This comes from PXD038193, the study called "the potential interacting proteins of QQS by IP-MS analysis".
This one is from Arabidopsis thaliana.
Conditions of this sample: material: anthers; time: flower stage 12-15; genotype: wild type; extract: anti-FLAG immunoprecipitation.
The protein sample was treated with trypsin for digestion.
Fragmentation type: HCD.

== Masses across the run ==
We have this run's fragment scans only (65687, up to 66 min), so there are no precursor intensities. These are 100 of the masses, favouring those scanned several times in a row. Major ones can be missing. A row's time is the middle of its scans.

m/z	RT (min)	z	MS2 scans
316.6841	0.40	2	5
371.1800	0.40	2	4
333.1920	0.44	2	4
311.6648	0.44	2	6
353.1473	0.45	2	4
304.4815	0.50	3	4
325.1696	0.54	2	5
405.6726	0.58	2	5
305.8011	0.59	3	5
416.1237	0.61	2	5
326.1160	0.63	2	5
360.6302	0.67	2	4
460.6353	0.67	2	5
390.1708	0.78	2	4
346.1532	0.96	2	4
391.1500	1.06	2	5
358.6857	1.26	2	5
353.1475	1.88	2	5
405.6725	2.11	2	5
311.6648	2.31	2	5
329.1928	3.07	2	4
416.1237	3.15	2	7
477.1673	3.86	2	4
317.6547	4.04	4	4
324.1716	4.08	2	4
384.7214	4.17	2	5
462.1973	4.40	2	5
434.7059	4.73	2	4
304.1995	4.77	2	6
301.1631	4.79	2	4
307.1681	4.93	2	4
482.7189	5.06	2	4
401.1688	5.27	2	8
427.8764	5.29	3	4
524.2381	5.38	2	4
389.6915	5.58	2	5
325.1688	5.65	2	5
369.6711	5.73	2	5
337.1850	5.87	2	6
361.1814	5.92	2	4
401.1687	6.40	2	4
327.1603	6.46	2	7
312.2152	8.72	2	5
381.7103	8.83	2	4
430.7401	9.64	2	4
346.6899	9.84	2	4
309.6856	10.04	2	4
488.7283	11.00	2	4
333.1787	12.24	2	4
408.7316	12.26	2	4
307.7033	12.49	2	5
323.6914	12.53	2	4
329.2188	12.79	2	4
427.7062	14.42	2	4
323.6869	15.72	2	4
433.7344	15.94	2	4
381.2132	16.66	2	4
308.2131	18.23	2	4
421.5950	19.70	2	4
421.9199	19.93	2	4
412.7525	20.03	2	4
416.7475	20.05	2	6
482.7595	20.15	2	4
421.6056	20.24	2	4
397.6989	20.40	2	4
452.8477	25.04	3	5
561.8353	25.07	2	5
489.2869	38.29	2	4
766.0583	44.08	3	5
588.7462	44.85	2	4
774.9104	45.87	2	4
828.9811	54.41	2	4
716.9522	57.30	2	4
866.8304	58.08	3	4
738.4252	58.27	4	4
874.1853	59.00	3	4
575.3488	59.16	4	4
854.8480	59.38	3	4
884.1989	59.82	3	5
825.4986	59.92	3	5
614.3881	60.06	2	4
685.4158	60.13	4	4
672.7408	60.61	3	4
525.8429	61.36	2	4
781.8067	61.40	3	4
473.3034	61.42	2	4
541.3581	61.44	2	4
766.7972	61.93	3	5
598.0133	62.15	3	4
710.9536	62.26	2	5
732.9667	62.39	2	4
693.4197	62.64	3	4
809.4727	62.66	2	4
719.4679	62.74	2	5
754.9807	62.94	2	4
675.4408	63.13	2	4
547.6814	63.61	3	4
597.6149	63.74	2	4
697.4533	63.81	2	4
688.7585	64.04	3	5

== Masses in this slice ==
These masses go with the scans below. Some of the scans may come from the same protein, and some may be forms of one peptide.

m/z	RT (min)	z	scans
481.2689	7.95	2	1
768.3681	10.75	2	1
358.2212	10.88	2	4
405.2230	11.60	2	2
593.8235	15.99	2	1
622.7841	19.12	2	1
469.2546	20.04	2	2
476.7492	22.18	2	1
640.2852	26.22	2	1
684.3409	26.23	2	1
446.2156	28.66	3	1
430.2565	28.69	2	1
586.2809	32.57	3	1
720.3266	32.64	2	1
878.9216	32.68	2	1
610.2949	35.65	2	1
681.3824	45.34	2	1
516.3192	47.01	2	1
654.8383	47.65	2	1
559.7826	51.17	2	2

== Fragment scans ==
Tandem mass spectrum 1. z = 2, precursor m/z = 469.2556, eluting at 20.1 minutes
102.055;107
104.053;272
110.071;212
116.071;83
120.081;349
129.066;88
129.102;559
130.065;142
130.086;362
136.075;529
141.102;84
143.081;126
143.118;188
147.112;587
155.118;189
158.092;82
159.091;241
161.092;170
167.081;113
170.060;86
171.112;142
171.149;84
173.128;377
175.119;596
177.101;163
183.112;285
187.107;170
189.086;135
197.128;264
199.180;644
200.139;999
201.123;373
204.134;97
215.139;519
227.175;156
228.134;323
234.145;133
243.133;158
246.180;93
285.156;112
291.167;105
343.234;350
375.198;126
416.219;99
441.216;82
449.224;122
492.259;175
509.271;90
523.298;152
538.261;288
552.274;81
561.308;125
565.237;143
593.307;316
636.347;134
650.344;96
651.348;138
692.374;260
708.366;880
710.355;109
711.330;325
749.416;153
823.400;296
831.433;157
Peptide call: TSVQEFVK
How sure: 0.90
Source protein: Protein FAR-RED ELONGATED HYPOCOTYL 3 (FHY3, Q9LIE5)
Ion assignments: 147.112 -> y1 +K, 246.180 -> y2 +V, 650.344 -> y5 +QEF, 749.416 -> y6 +V, 189.086 -> b2 +TS, 129.102 -> y1-18, 130.086 -> y1-17, 161.092 -> a2, 102.055 -> imm(E), 120.081 -> imm(F)

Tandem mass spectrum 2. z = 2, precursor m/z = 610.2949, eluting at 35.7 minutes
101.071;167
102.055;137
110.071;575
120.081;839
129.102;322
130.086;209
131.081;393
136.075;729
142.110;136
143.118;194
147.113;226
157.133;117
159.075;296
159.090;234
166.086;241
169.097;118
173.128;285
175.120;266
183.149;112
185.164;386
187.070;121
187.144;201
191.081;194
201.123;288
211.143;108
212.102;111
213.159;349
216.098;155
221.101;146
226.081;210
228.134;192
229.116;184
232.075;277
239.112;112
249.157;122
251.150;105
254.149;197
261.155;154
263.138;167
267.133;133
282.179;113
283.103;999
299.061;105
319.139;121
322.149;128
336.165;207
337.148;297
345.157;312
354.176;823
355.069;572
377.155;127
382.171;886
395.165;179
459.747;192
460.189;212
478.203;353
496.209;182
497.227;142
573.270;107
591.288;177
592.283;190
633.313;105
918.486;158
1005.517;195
Peptide call: SAGEIEWWNK
How sure: 0.90
Source protein: 2-oxoisovalerate dehydrogenase subunit alpha 2, mitochondrial (At5g09300, Q84JL2)
Ion assignments: 147.113 -> y1 +K, 261.155 -> y2 +N, 633.313 -> y4 +WW, 159.075 -> b2 +SA, 216.098 -> b3 +G, 129.102 -> y1-18, 130.086 -> y1-17, 131.081 -> a2, 102.055 -> imm(E), 159.090 -> imm(W)

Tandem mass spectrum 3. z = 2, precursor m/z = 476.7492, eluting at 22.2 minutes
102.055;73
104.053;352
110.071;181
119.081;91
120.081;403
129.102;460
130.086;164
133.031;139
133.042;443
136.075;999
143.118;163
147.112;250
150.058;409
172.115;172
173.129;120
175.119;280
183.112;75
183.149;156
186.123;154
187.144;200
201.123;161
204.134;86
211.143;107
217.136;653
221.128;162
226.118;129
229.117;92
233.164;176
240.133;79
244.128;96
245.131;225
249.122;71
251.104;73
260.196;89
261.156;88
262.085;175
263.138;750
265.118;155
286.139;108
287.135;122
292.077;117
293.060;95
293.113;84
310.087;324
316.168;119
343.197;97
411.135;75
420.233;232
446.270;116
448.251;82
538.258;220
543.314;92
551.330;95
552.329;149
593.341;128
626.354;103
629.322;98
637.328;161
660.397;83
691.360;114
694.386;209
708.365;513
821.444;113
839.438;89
Peptide call: MLAVAYER
How sure: 0.98
Source protein: Exocyst complex component SEC10a (SEC10a, X5JA13) (or a close relative)
Ion assignments: 175.119 -> y1 +R, 538.258 -> y4 +AYE, 637.328 -> y5 +V, 708.365 -> y6 +A, 821.444 -> y7 +L, 245.131 -> b2 +ML, 316.168 -> b3 +A, 287.135 -> y2-17, 217.136 -> a2, 102.055 -> imm(E), 104.053 -> imm(M), 136.075 -> imm(Y)

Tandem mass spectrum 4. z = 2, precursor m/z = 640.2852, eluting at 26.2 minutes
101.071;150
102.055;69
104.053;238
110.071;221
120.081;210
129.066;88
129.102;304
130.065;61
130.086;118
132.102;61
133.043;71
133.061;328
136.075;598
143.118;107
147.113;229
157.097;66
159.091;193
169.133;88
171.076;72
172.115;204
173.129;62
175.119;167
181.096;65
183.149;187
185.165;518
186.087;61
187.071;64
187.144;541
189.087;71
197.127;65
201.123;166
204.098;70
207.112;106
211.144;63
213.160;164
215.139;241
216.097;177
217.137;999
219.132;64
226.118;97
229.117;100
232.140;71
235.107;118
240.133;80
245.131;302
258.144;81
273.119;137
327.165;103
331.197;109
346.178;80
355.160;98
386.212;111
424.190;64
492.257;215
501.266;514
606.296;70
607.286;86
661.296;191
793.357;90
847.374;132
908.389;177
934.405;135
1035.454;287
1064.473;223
Peptide call: TNGVDWDGPYR
How sure: 0.99
Source protein: Protein POST-ILLUMINATION CHLOROPHYLL FLUORESCENCE INCREASE, chloroplastic (PIFI, Q9LVZ5)
Ion assignments: 175.119 -> y1 +R, 492.257 -> y4 +GPY, 607.286 -> y5 +D, 793.357 -> y6 +W, 908.389 -> y7 +D, 1064.473 -> y9 +GV, 216.097 -> b2 +TN, 273.119 -> b3 +G, 355.160 -> b4-17, 136.075 -> imm(Y), 159.091 -> imm(W)

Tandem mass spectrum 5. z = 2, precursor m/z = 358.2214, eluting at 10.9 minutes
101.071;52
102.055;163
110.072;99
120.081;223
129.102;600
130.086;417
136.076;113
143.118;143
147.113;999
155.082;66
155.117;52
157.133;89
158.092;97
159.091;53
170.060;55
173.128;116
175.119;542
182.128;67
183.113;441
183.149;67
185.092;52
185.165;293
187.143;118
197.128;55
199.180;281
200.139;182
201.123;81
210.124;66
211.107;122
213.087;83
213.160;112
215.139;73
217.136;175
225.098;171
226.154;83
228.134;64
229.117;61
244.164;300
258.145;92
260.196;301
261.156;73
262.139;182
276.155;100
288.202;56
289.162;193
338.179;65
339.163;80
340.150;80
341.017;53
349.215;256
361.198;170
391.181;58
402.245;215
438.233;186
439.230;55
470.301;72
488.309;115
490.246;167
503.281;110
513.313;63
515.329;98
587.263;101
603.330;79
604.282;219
Peptide call: unidentified

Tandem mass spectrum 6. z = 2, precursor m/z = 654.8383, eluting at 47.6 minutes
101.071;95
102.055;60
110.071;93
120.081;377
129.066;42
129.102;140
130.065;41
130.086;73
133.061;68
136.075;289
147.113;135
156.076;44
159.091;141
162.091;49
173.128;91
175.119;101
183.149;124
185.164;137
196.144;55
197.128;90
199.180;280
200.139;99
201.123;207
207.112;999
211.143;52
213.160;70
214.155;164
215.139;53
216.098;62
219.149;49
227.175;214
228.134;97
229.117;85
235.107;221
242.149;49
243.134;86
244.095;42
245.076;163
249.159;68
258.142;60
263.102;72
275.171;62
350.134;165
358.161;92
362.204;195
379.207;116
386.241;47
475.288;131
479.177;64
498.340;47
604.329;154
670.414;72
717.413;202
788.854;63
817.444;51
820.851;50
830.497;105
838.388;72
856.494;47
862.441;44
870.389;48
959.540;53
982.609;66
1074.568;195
Peptide call: SFDELLELSQK
How sure: 0.99
Source protein: Pantothenate kinase 2 (PANK2, Q8L5Y9)
Ion assignments: 147.113 -> y1 +K, 275.171 -> y2 +Q, 362.204 -> y3 +S, 475.288 -> y4 +L, 604.329 -> y5 +E, 717.413 -> y6 +L, 830.497 -> y7 +L, 959.540 -> y8 +E, 1074.568 -> y9 +D, 235.107 -> b2 +SF, 350.134 -> b3 +D, 479.177 -> b4 +E, 129.102 -> y1-18, 130.086 -> y1-17, 258.142 -> y2-17, 207.112 -> a2, 173.128 -> int. LS-28, 199.180 -> int. LL-28, 201.123 -> int. LS, 215.139 -> int. EL-28, 216.098 -> int. SQ, 227.175 -> int. LL, 243.134 -> int. EL, 245.076 -> int. DE, 263.102 -> int. FD, 358.161 -> int. DEL, 101.071 -> imm(Q), 102.055 -> imm(E), 120.081 -> imm(F)

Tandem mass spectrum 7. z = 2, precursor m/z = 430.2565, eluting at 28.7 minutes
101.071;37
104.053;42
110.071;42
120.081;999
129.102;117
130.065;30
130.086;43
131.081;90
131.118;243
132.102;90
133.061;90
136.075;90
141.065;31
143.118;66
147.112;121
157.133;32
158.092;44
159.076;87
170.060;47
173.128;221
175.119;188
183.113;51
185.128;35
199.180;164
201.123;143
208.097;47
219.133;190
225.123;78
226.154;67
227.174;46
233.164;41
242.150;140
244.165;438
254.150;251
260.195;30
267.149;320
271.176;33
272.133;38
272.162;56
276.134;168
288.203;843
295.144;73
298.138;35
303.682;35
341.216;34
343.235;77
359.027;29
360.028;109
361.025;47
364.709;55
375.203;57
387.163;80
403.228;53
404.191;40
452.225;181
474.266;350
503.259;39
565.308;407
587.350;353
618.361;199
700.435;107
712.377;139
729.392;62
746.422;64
Peptide call: LQFQVPK
How sure: 0.90
Source protein: Protein POST-ILLUMINATION CHLOROPHYLL FLUORESCENCE INCREASE, chloroplastic (PIFI, Q9LVZ5)
Ion assignments: 147.112 -> y1 +K, 244.165 -> y2 +P, 343.235 -> y3 +V, 618.361 -> y5 +FQ, 746.422 -> y6 +Q, 242.150 -> b2 +LQ, 129.102 -> y1-18, 130.086 -> y1-17, 226.154 -> y2-18, 729.392 -> y6-17, 225.123 -> b2-17, 375.203 -> int. FQV, 404.191 -> int. QFQ, 503.259 -> int. QFQV, 101.071 -> imm(Q), 120.081 -> imm(F)
Looks chimeric with: ASLIADIR (2+), giving 159.076 -> b2, 175.119 -> y1, 272.162 -> b3, 288.203 -> y2, 403.228 -> y3, 474.266 -> y4, 587.350 -> y5, 700.435 -> y6

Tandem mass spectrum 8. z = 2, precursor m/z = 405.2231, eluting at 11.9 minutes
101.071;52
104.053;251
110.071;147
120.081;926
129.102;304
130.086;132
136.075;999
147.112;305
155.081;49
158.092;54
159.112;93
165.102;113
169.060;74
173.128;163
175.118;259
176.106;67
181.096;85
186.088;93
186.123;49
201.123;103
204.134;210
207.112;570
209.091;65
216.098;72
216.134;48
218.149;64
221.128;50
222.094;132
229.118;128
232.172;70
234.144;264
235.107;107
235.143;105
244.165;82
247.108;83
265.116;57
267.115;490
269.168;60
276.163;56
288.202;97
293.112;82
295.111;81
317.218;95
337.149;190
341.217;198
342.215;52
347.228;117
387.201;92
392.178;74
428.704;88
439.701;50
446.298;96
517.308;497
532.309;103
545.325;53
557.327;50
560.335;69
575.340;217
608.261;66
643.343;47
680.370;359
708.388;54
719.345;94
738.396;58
Peptide call: AYEVISK
How sure: 0.98
Source protein: GDSL esterase/lipase EXL6 (EXL6, Q93X94)
Ion assignments: 147.112 -> y1 +K, 234.144 -> y2 +S, 347.228 -> y3 +I, 446.298 -> y4 +V, 575.340 -> y5 +E, 738.396 -> y6 +Y, 235.107 -> b2 +AY, 129.102 -> y1-18, 130.086 -> y1-17, 216.134 -> y2-18, 557.327 -> y5-18, 207.112 -> a2, 392.178 -> int. YEV, 136.075 -> imm(Y)

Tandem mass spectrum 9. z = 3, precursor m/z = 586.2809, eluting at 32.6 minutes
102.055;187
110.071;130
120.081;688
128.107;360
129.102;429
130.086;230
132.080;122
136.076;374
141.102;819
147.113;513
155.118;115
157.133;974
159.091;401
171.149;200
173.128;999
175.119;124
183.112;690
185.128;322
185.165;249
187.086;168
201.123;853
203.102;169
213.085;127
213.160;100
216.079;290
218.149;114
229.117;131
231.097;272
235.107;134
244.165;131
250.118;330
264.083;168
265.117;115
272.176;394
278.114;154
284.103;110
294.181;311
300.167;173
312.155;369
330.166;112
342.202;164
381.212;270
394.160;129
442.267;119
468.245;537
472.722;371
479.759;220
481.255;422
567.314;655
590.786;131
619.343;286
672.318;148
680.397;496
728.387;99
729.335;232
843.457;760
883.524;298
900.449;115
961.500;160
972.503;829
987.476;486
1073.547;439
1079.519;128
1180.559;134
Peptide call: IWNYTC(+57.02)DGKPEVFK
How sure: 0.99
Source protein: MLP-like protein 328 (MLP328, Q9ZVF3) (or a close relative)
Ion assignments: 147.113 -> y1 +K, 294.181 -> y2 +F, 619.343 -> y5 +PEV, 1079.519 -> y9, 1180.559 -> y10 +T, 590.786 -> y10(2+), 672.318 -> y11(2+) +Y, 729.335 -> y12(2+) +N, 300.167 -> b2 +IW, 129.102 -> y1-18, 130.086 -> y1-17, 272.176 -> a2, 102.055 -> imm(E), 120.081 -> imm(F), 136.076 -> imm(Y), 159.091 -> imm(W)
Looks chimeric with: VTEYIVSSFK (2+), giving 201.123 -> b2, 330.166 -> b3, 381.212 -> y3, 468.245 -> y4, 567.314 -> y5, 680.397 -> y6, 843.457 -> y7, 972.503 -> y8, 1073.547 -> y9

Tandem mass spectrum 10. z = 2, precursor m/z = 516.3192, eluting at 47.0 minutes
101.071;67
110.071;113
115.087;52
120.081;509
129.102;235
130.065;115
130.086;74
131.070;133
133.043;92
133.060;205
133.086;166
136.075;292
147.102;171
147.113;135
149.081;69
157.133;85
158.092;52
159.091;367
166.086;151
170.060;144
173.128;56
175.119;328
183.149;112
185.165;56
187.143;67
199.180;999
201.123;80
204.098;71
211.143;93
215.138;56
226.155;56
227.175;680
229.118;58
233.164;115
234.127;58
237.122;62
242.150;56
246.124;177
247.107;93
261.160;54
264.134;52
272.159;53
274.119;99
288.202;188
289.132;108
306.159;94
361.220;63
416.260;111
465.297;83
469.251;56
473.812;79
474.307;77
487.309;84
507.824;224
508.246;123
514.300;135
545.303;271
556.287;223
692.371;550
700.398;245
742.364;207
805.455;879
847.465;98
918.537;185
Peptide call: ILLFEQIR
How sure: 0.90
Source protein: Mitochondrial import receptor subunit TOM20-3 (TOM20-3, P82874)
Ion assignments: 175.119 -> y1 +R, 288.202 -> y2 +I, 416.260 -> y3 +Q, 545.303 -> y4 +E, 692.371 -> y5 +F, 805.455 -> y6 +L, 918.537 -> y7 +L, 227.175 -> b2 +IL, 158.092 -> y1-17, 199.180 -> a2, 233.164 -> int. LF-28, 242.150 -> int. QI, 261.160 -> int. LF, 101.071 -> imm(Q), 120.081 -> imm(F)

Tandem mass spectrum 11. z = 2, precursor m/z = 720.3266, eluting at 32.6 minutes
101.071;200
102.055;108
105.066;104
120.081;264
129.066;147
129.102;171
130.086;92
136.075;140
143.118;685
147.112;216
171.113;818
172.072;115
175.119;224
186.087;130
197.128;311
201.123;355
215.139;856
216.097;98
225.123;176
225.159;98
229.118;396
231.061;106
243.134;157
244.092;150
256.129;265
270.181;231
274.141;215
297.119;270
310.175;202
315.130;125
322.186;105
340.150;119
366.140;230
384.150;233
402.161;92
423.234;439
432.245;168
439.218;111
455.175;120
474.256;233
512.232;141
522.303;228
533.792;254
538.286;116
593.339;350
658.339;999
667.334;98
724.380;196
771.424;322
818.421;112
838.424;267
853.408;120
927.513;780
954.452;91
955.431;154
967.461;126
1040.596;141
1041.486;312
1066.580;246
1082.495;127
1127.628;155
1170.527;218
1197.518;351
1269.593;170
Peptide call: EIDDENMAVTFR
How sure: 0.99
Source protein: MLP-like protein 328 (MLP328, Q9ZVF3)
Ion assignments: 175.119 -> y1 +R, 322.186 -> y2 +F, 423.234 -> y3 +T, 522.303 -> y4 +V, 593.339 -> y5 +A, 724.380 -> y6 +M, 838.424 -> y7 +N, 967.461 -> y8 +E, 1082.495 -> y9 +D, 1197.518 -> y10 +D, 243.134 -> b2 +EI, 225.123 -> b2-18, 340.150 -> b3-18, 455.175 -> b4-18, 102.055 -> a1, 215.139 -> a2, 120.081 -> imm(F)

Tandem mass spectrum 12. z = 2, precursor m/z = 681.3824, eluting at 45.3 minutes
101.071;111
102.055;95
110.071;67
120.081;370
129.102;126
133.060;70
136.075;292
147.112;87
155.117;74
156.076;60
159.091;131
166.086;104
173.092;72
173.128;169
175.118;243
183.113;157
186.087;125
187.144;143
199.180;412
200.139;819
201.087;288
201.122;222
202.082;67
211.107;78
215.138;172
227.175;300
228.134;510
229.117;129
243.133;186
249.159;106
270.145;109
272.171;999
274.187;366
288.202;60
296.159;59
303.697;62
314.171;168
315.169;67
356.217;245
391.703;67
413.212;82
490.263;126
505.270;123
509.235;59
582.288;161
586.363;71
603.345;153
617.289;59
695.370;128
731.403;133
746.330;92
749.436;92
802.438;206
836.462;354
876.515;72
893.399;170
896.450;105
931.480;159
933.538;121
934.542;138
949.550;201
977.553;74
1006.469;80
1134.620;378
Peptide call: NIGQISYLNALR
How sure: 0.99
Source protein: Pantothenate kinase 2 (PANK2, Q8L5Y9)
Ion assignments: 175.118 -> y1 +R, 288.202 -> y2 +L, 586.363 -> y5 +LNA, 749.436 -> y6 +Y, 836.462 -> y7 +S, 949.550 -> y8 +I, 1134.620 -> y10 +GQ, 228.134 -> b2 +NI, 413.212 -> b4 +GQ, 211.107 -> b2-17, 200.139 -> a2, 101.071 -> imm(Q), 136.075 -> imm(Y)

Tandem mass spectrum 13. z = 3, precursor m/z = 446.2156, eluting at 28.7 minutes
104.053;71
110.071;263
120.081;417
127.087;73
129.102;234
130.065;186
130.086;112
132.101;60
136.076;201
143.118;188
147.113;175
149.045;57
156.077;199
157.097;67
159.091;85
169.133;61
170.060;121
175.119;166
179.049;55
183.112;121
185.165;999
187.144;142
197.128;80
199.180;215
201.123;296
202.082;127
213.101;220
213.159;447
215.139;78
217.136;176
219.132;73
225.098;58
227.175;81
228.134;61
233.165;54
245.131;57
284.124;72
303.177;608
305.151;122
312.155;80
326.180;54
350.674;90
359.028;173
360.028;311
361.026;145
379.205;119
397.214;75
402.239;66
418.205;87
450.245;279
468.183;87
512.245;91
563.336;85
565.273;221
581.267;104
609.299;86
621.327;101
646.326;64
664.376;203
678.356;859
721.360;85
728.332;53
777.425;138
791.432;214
Peptide call: SENHLFPDAIGH
How sure: 0.98
Source protein: MLP-like protein 328 (MLP328, Q9ZVF3)
Ion assignments: 156.077 -> y1 +H, 213.101 -> y2 +G, 326.180 -> y3 +I, 397.214 -> y4 +A, 512.245 -> y5 +D, 609.299 -> y6 +P, 305.151 -> y6(2+), 468.183 -> b4, 581.267 -> b5 +L, 728.332 -> b6 +F, 379.205 -> y4-18, 110.071 -> imm(H), 120.081 -> imm(F)

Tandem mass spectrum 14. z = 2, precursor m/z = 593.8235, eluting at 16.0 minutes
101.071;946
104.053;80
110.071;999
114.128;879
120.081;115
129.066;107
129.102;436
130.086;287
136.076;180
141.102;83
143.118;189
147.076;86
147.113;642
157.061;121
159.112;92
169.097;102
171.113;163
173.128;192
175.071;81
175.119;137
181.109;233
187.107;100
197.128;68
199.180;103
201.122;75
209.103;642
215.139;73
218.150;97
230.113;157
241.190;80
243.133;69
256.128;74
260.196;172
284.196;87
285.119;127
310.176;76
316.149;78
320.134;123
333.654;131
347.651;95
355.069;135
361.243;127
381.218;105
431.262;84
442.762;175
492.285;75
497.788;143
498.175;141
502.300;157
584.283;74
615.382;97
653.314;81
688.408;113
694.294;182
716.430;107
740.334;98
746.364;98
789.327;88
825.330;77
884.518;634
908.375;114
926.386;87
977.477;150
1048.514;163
Peptide call: SSQPATLAANVK
How sure: 0.99
Source protein: Exocyst complex component SEC10a (SEC10a, X5JA13) (or a close relative)
Ion assignments: 147.113 -> y1 +K, 431.262 -> y4 +ANV, 502.300 -> y5 +A, 615.382 -> y6 +L, 716.430 -> y7 +T, 884.518 -> y9 +PA, 442.762 -> y9(2+), 175.071 -> b2 +SS, 129.102 -> y1-18, 130.086 -> y1-17, 497.788 -> y10-18(2+), 157.061 -> b2-18, 285.119 -> b3-18, 147.076 -> a2, 101.071 -> imm(Q)

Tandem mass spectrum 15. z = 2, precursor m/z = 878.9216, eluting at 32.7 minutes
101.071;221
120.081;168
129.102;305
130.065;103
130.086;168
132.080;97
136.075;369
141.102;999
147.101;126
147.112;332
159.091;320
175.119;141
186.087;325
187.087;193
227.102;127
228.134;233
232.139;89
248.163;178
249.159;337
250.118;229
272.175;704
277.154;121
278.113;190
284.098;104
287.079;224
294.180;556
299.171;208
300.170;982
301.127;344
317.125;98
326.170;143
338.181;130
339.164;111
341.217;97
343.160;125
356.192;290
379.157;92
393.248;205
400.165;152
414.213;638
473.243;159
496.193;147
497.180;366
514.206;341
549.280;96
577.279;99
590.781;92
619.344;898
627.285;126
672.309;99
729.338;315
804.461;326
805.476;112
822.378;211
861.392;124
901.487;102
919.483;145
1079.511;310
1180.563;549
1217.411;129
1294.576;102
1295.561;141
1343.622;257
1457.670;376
Same neutral mass as scan 9, in a different charge state and at about the same time. Recurring here: that scan's y1, y2, y5, y9, y10, y10(2+), y11(2+) and y12(2+).
Peptide call: IWNYTC(+57.02)DGKPEVFK
How sure: 0.99
Source protein: MLP-like protein 328 (MLP328, Q9ZVF3) (or a close relative)
Ion assignments: 147.112 -> y1 +K, 294.180 -> y2 +F, 393.248 -> y3 +V, 619.344 -> y5 +PE, 804.461 -> y7 +GK, 919.483 -> y8 +D, 1079.511 -> y9 +C(+57.02), 1180.563 -> y10 +T, 590.781 -> y10(2+), 1343.622 -> y11 +Y, 672.309 -> y11(2+), 1457.670 -> y12 +N, 729.338 -> y12(2+), 822.378 -> y13(2+) +W, 300.170 -> b2 +IW, 414.213 -> b3 +N, 577.279 -> b4 +Y, 129.102 -> y1-18, 130.086 -> y1-17, 277.154 -> y2-17, 272.175 -> a2, 549.280 -> a4, 227.102 -> int. PE, 250.118 -> int. NY-28, 278.113 -> int. NY, 301.127 -> int. WN, 326.170 -> int. PEV, 379.157 -> int. NYT, 120.081 -> imm(F), 136.075 -> imm(Y), 159.091 -> imm(W)

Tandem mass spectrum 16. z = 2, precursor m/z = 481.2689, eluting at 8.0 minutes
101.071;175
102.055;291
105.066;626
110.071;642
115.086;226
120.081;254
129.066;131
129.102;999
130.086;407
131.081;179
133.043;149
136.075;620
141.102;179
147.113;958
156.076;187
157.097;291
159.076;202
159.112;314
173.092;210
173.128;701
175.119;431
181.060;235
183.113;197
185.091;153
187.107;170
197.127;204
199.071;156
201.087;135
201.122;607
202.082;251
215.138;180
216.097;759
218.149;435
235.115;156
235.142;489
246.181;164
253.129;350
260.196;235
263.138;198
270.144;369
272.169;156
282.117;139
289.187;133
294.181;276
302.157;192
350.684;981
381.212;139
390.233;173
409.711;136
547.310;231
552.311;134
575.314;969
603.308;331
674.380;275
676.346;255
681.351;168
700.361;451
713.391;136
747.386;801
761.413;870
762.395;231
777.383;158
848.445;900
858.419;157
Peptide call: ISSVGQTAAK
How sure: 0.99
Source protein: Exocyst complex component SEC10a (SEC10a, X5JA13) (or a close relative)
Ion assignments: 147.113 -> y1 +K, 218.149 -> y2 +A, 289.187 -> y3 +A, 390.233 -> y4 +T, 575.314 -> y6 +GQ, 674.380 -> y7 +V, 761.413 -> y8 +S, 381.212 -> y8(2+), 848.445 -> y9 +S, 201.122 -> b2 +IS, 129.102 -> y1-18, 130.086 -> y1-17, 183.113 -> b2-18, 270.144 -> b3-18, 173.128 -> a2, 101.071 -> imm(Q)

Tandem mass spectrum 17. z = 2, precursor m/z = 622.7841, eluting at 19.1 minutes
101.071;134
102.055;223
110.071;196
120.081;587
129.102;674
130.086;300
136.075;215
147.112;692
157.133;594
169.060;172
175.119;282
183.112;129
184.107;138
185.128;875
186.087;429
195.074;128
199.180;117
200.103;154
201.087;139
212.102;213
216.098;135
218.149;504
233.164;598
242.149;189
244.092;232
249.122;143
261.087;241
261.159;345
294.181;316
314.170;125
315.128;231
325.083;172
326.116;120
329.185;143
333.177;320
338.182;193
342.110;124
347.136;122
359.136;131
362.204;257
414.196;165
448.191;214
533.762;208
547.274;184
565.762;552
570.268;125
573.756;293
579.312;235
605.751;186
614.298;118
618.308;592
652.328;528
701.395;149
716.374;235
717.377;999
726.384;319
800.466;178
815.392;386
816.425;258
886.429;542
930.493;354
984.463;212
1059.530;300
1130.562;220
Peptide call: NPM(+15.99)AYGFTEAK
How sure: 0.99
Source protein: GDSL esterase/lipase EXL6 (EXL6, Q93X94)
Ion assignments: 147.112 -> y1 +K, 218.149 -> y2 +A, 652.328 -> y6, 815.392 -> y7 +Y, 886.429 -> y8 +A, 565.762 -> y10(2+) +PM(+15.99), 212.102 -> b2 +NP, 359.136 -> b3 +M(+15.99), 129.102 -> y1-18, 130.086 -> y1-17, 329.185 -> y3-18, 533.762 -> y10-64(2+), 195.074 -> b2-17, 342.110 -> b3-17, 184.107 -> a2, 102.055 -> imm(E), 120.081 -> imm(F), 136.075 -> imm(Y)

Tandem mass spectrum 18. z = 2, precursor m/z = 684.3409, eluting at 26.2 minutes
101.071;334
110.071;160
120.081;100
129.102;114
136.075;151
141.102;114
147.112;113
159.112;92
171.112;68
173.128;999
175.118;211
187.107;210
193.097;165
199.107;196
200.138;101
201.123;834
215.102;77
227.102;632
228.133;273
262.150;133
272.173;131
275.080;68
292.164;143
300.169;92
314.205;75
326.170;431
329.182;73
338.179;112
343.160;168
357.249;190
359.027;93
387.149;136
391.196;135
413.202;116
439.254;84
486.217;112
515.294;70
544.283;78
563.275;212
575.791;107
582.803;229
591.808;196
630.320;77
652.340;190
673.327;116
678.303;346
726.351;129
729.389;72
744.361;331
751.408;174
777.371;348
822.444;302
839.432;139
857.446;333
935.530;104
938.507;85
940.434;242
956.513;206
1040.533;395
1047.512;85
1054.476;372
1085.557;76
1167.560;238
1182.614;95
Peptide call: SANC(+57.02)LAVSVQYR
How sure: 0.90
Source protein: Probable carboxylesterase 4, mitochondrial (CXE4, Q9FX93) (or a close relative)
Ion assignments: 175.118 -> y1 +R, 338.179 -> y2 +Y, 652.340 -> y5 +SVQ, 751.408 -> y6 +V, 822.444 -> y7 +A, 935.530 -> y8 +L, 101.071 -> imm(Q), 136.075 -> imm(Y)

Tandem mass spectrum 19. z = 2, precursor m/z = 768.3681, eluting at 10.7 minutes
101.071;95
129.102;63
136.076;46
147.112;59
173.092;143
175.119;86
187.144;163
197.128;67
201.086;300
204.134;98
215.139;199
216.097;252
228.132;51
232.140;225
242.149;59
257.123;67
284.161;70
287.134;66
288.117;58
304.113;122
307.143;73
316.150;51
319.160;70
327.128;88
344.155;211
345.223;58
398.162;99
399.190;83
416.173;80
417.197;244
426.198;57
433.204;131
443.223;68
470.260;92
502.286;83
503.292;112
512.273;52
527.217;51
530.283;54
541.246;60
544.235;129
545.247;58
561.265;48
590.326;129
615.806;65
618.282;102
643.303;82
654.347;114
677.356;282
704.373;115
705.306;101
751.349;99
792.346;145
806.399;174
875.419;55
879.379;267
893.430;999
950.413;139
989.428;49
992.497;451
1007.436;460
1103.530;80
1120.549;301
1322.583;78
Peptide call: AESQQVSESSGTIGR
How sure: 0.99
Source protein: Exocyst complex component SEC10a (SEC10a, X5JA13) (or a close relative)
Ion assignments: 175.119 -> y1 +R, 232.140 -> y2 +G, 345.223 -> y3 +I, 503.292 -> y5 +GT, 590.326 -> y6 +S, 677.356 -> y7 +S, 806.399 -> y8 +E, 893.430 -> y9 +S, 992.497 -> y10 +V, 1120.549 -> y11 +Q, 201.086 -> b2 +AE, 288.117 -> b3 +S, 416.173 -> b4 +Q, 544.235 -> b5 +Q, 643.303 -> b6 +V, 875.419 -> y9-18, 1103.530 -> y11-17, 615.806 -> y12-18(2+), 398.162 -> b4-18, 173.092 -> a2, 187.144 -> int. TI-28, 197.128 -> int. TI-18, 215.139 -> int. TI, 216.097 -> int. SQ, 228.132 -> int. QV, 257.123 -> int. QQ, 304.113 -> int. SES, 316.150 -> int. VSE, 344.155 -> int. SQQ, 443.223 -> int. SQQV, 101.071 -> imm(Q)

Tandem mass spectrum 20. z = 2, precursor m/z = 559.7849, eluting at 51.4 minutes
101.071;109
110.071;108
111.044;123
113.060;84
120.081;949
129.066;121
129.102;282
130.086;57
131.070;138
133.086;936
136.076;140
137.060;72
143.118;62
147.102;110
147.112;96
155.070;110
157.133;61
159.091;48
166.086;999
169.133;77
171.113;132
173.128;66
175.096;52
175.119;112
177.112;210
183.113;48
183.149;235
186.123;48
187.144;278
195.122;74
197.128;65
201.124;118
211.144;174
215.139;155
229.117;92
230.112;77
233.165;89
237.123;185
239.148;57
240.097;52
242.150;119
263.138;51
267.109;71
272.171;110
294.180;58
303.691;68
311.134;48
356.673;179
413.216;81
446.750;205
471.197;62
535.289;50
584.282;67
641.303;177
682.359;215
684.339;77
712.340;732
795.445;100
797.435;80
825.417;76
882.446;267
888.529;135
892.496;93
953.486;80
Peptide call: HEGFLGALGAF
How sure: 0.99
Source protein: Pantothenate kinase 2 (PANK2, Q8L5Y9) (or a close relative)
Ion assignments: 166.086 -> y1 +F, 237.123 -> y2 +A, 535.289 -> y6, 795.445 -> y8 +FL, 267.109 -> b2 +HE, 471.197 -> b4 +GF, 584.282 -> b5 +L, 641.303 -> b6 +G, 712.340 -> b7 +A, 356.673 -> b7(2+), 825.417 -> b8 +L, 413.216 -> b8(2+), 882.446 -> b9 +G, 953.486 -> b10 +A, 101.071 -> int. GA-28, 129.066 -> int. GA, 143.118 -> int. LG-28, 171.113 -> int. LG, 242.150 -> int. LGA, 110.071 -> imm(H), 120.081 -> imm(F)

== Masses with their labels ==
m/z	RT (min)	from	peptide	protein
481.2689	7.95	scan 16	ISSVGQTAAK	SEC10a (or a close relative)
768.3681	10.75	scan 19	AESQQVSESSGTIGR	SEC10a (or a close relative)
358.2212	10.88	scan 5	unlabelled	-
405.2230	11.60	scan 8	AYEVISK	EXL6
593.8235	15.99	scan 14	SSQPATLAANVK	SEC10a (or a close relative)
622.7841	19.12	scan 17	NPM(+15.99)AYGFTEAK	EXL6
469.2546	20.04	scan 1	TSVQEFVK	FHY3
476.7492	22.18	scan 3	MLAVAYER	SEC10a (or a close relative)
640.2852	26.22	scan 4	TNGVDWDGPYR	PIFI
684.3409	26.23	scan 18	SANC(+57.02)LAVSVQYR	CXE4 (or a close relative)
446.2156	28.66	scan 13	SENHLFPDAIGH	MLP328
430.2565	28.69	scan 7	LQFQVPK	PIFI
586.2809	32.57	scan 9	IWNYTC(+57.02)DGKPEVFK	MLP328 (or a close relative)
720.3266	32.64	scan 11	EIDDENMAVTFR	MLP328
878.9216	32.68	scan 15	IWNYTC(+57.02)DGKPEVFK	MLP328 (or a close relative)
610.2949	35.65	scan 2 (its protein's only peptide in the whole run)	SAGEIEWWNK	At5g09300 (rests on one peptide)
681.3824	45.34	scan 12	NIGQISYLNALR	PANK2
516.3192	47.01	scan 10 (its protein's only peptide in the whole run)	ILLFEQIR	TOM20-3 (rests on one peptide)
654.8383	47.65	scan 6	SFDELLELSQK	PANK2
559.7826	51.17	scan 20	HEGFLGALGAF	PANK2 (or a close relative)

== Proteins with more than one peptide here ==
- Scans 3, 14, 16 and 19: 4 peptides of Exocyst complex component SEC10a (SEC10a, X5JA13). These scans cover residues 153-162, 408-415, 469-483 and 519-530 of its 825 residues. Each could also come from a close relative.
- Scans 4 and 7: 2 peptides of Protein POST-ILLUMINATION CHLOROPHYLL FLUORESCENCE INCREASE, chloroplastic (PIFI, Q9LVZ5). These scans cover residues 162-179 of its 268 residues.
- Scans 6, 12 and 20: 3 peptides of Pantothenate kinase 2 (PANK2, Q8L5Y9). These scans cover residues 286-296, 358-369 and 411-421 of its 901 residues. 1 of the peptides could also come from a close relative.
- Scans 8 and 17: 2 peptides of GDSL esterase/lipase EXL6 (EXL6, Q93X94). These scans cover residues 285-295 and 326-332 of its 343 residues.
- Scans 9, 11, 13 and 15: 3 peptides of MLP-like protein 328 (MLP328, Q9ZVF3). These scans cover residues 26-37, 57-70 and 74-85 of its 151 residues. 1 of the peptides could also come from a close relative.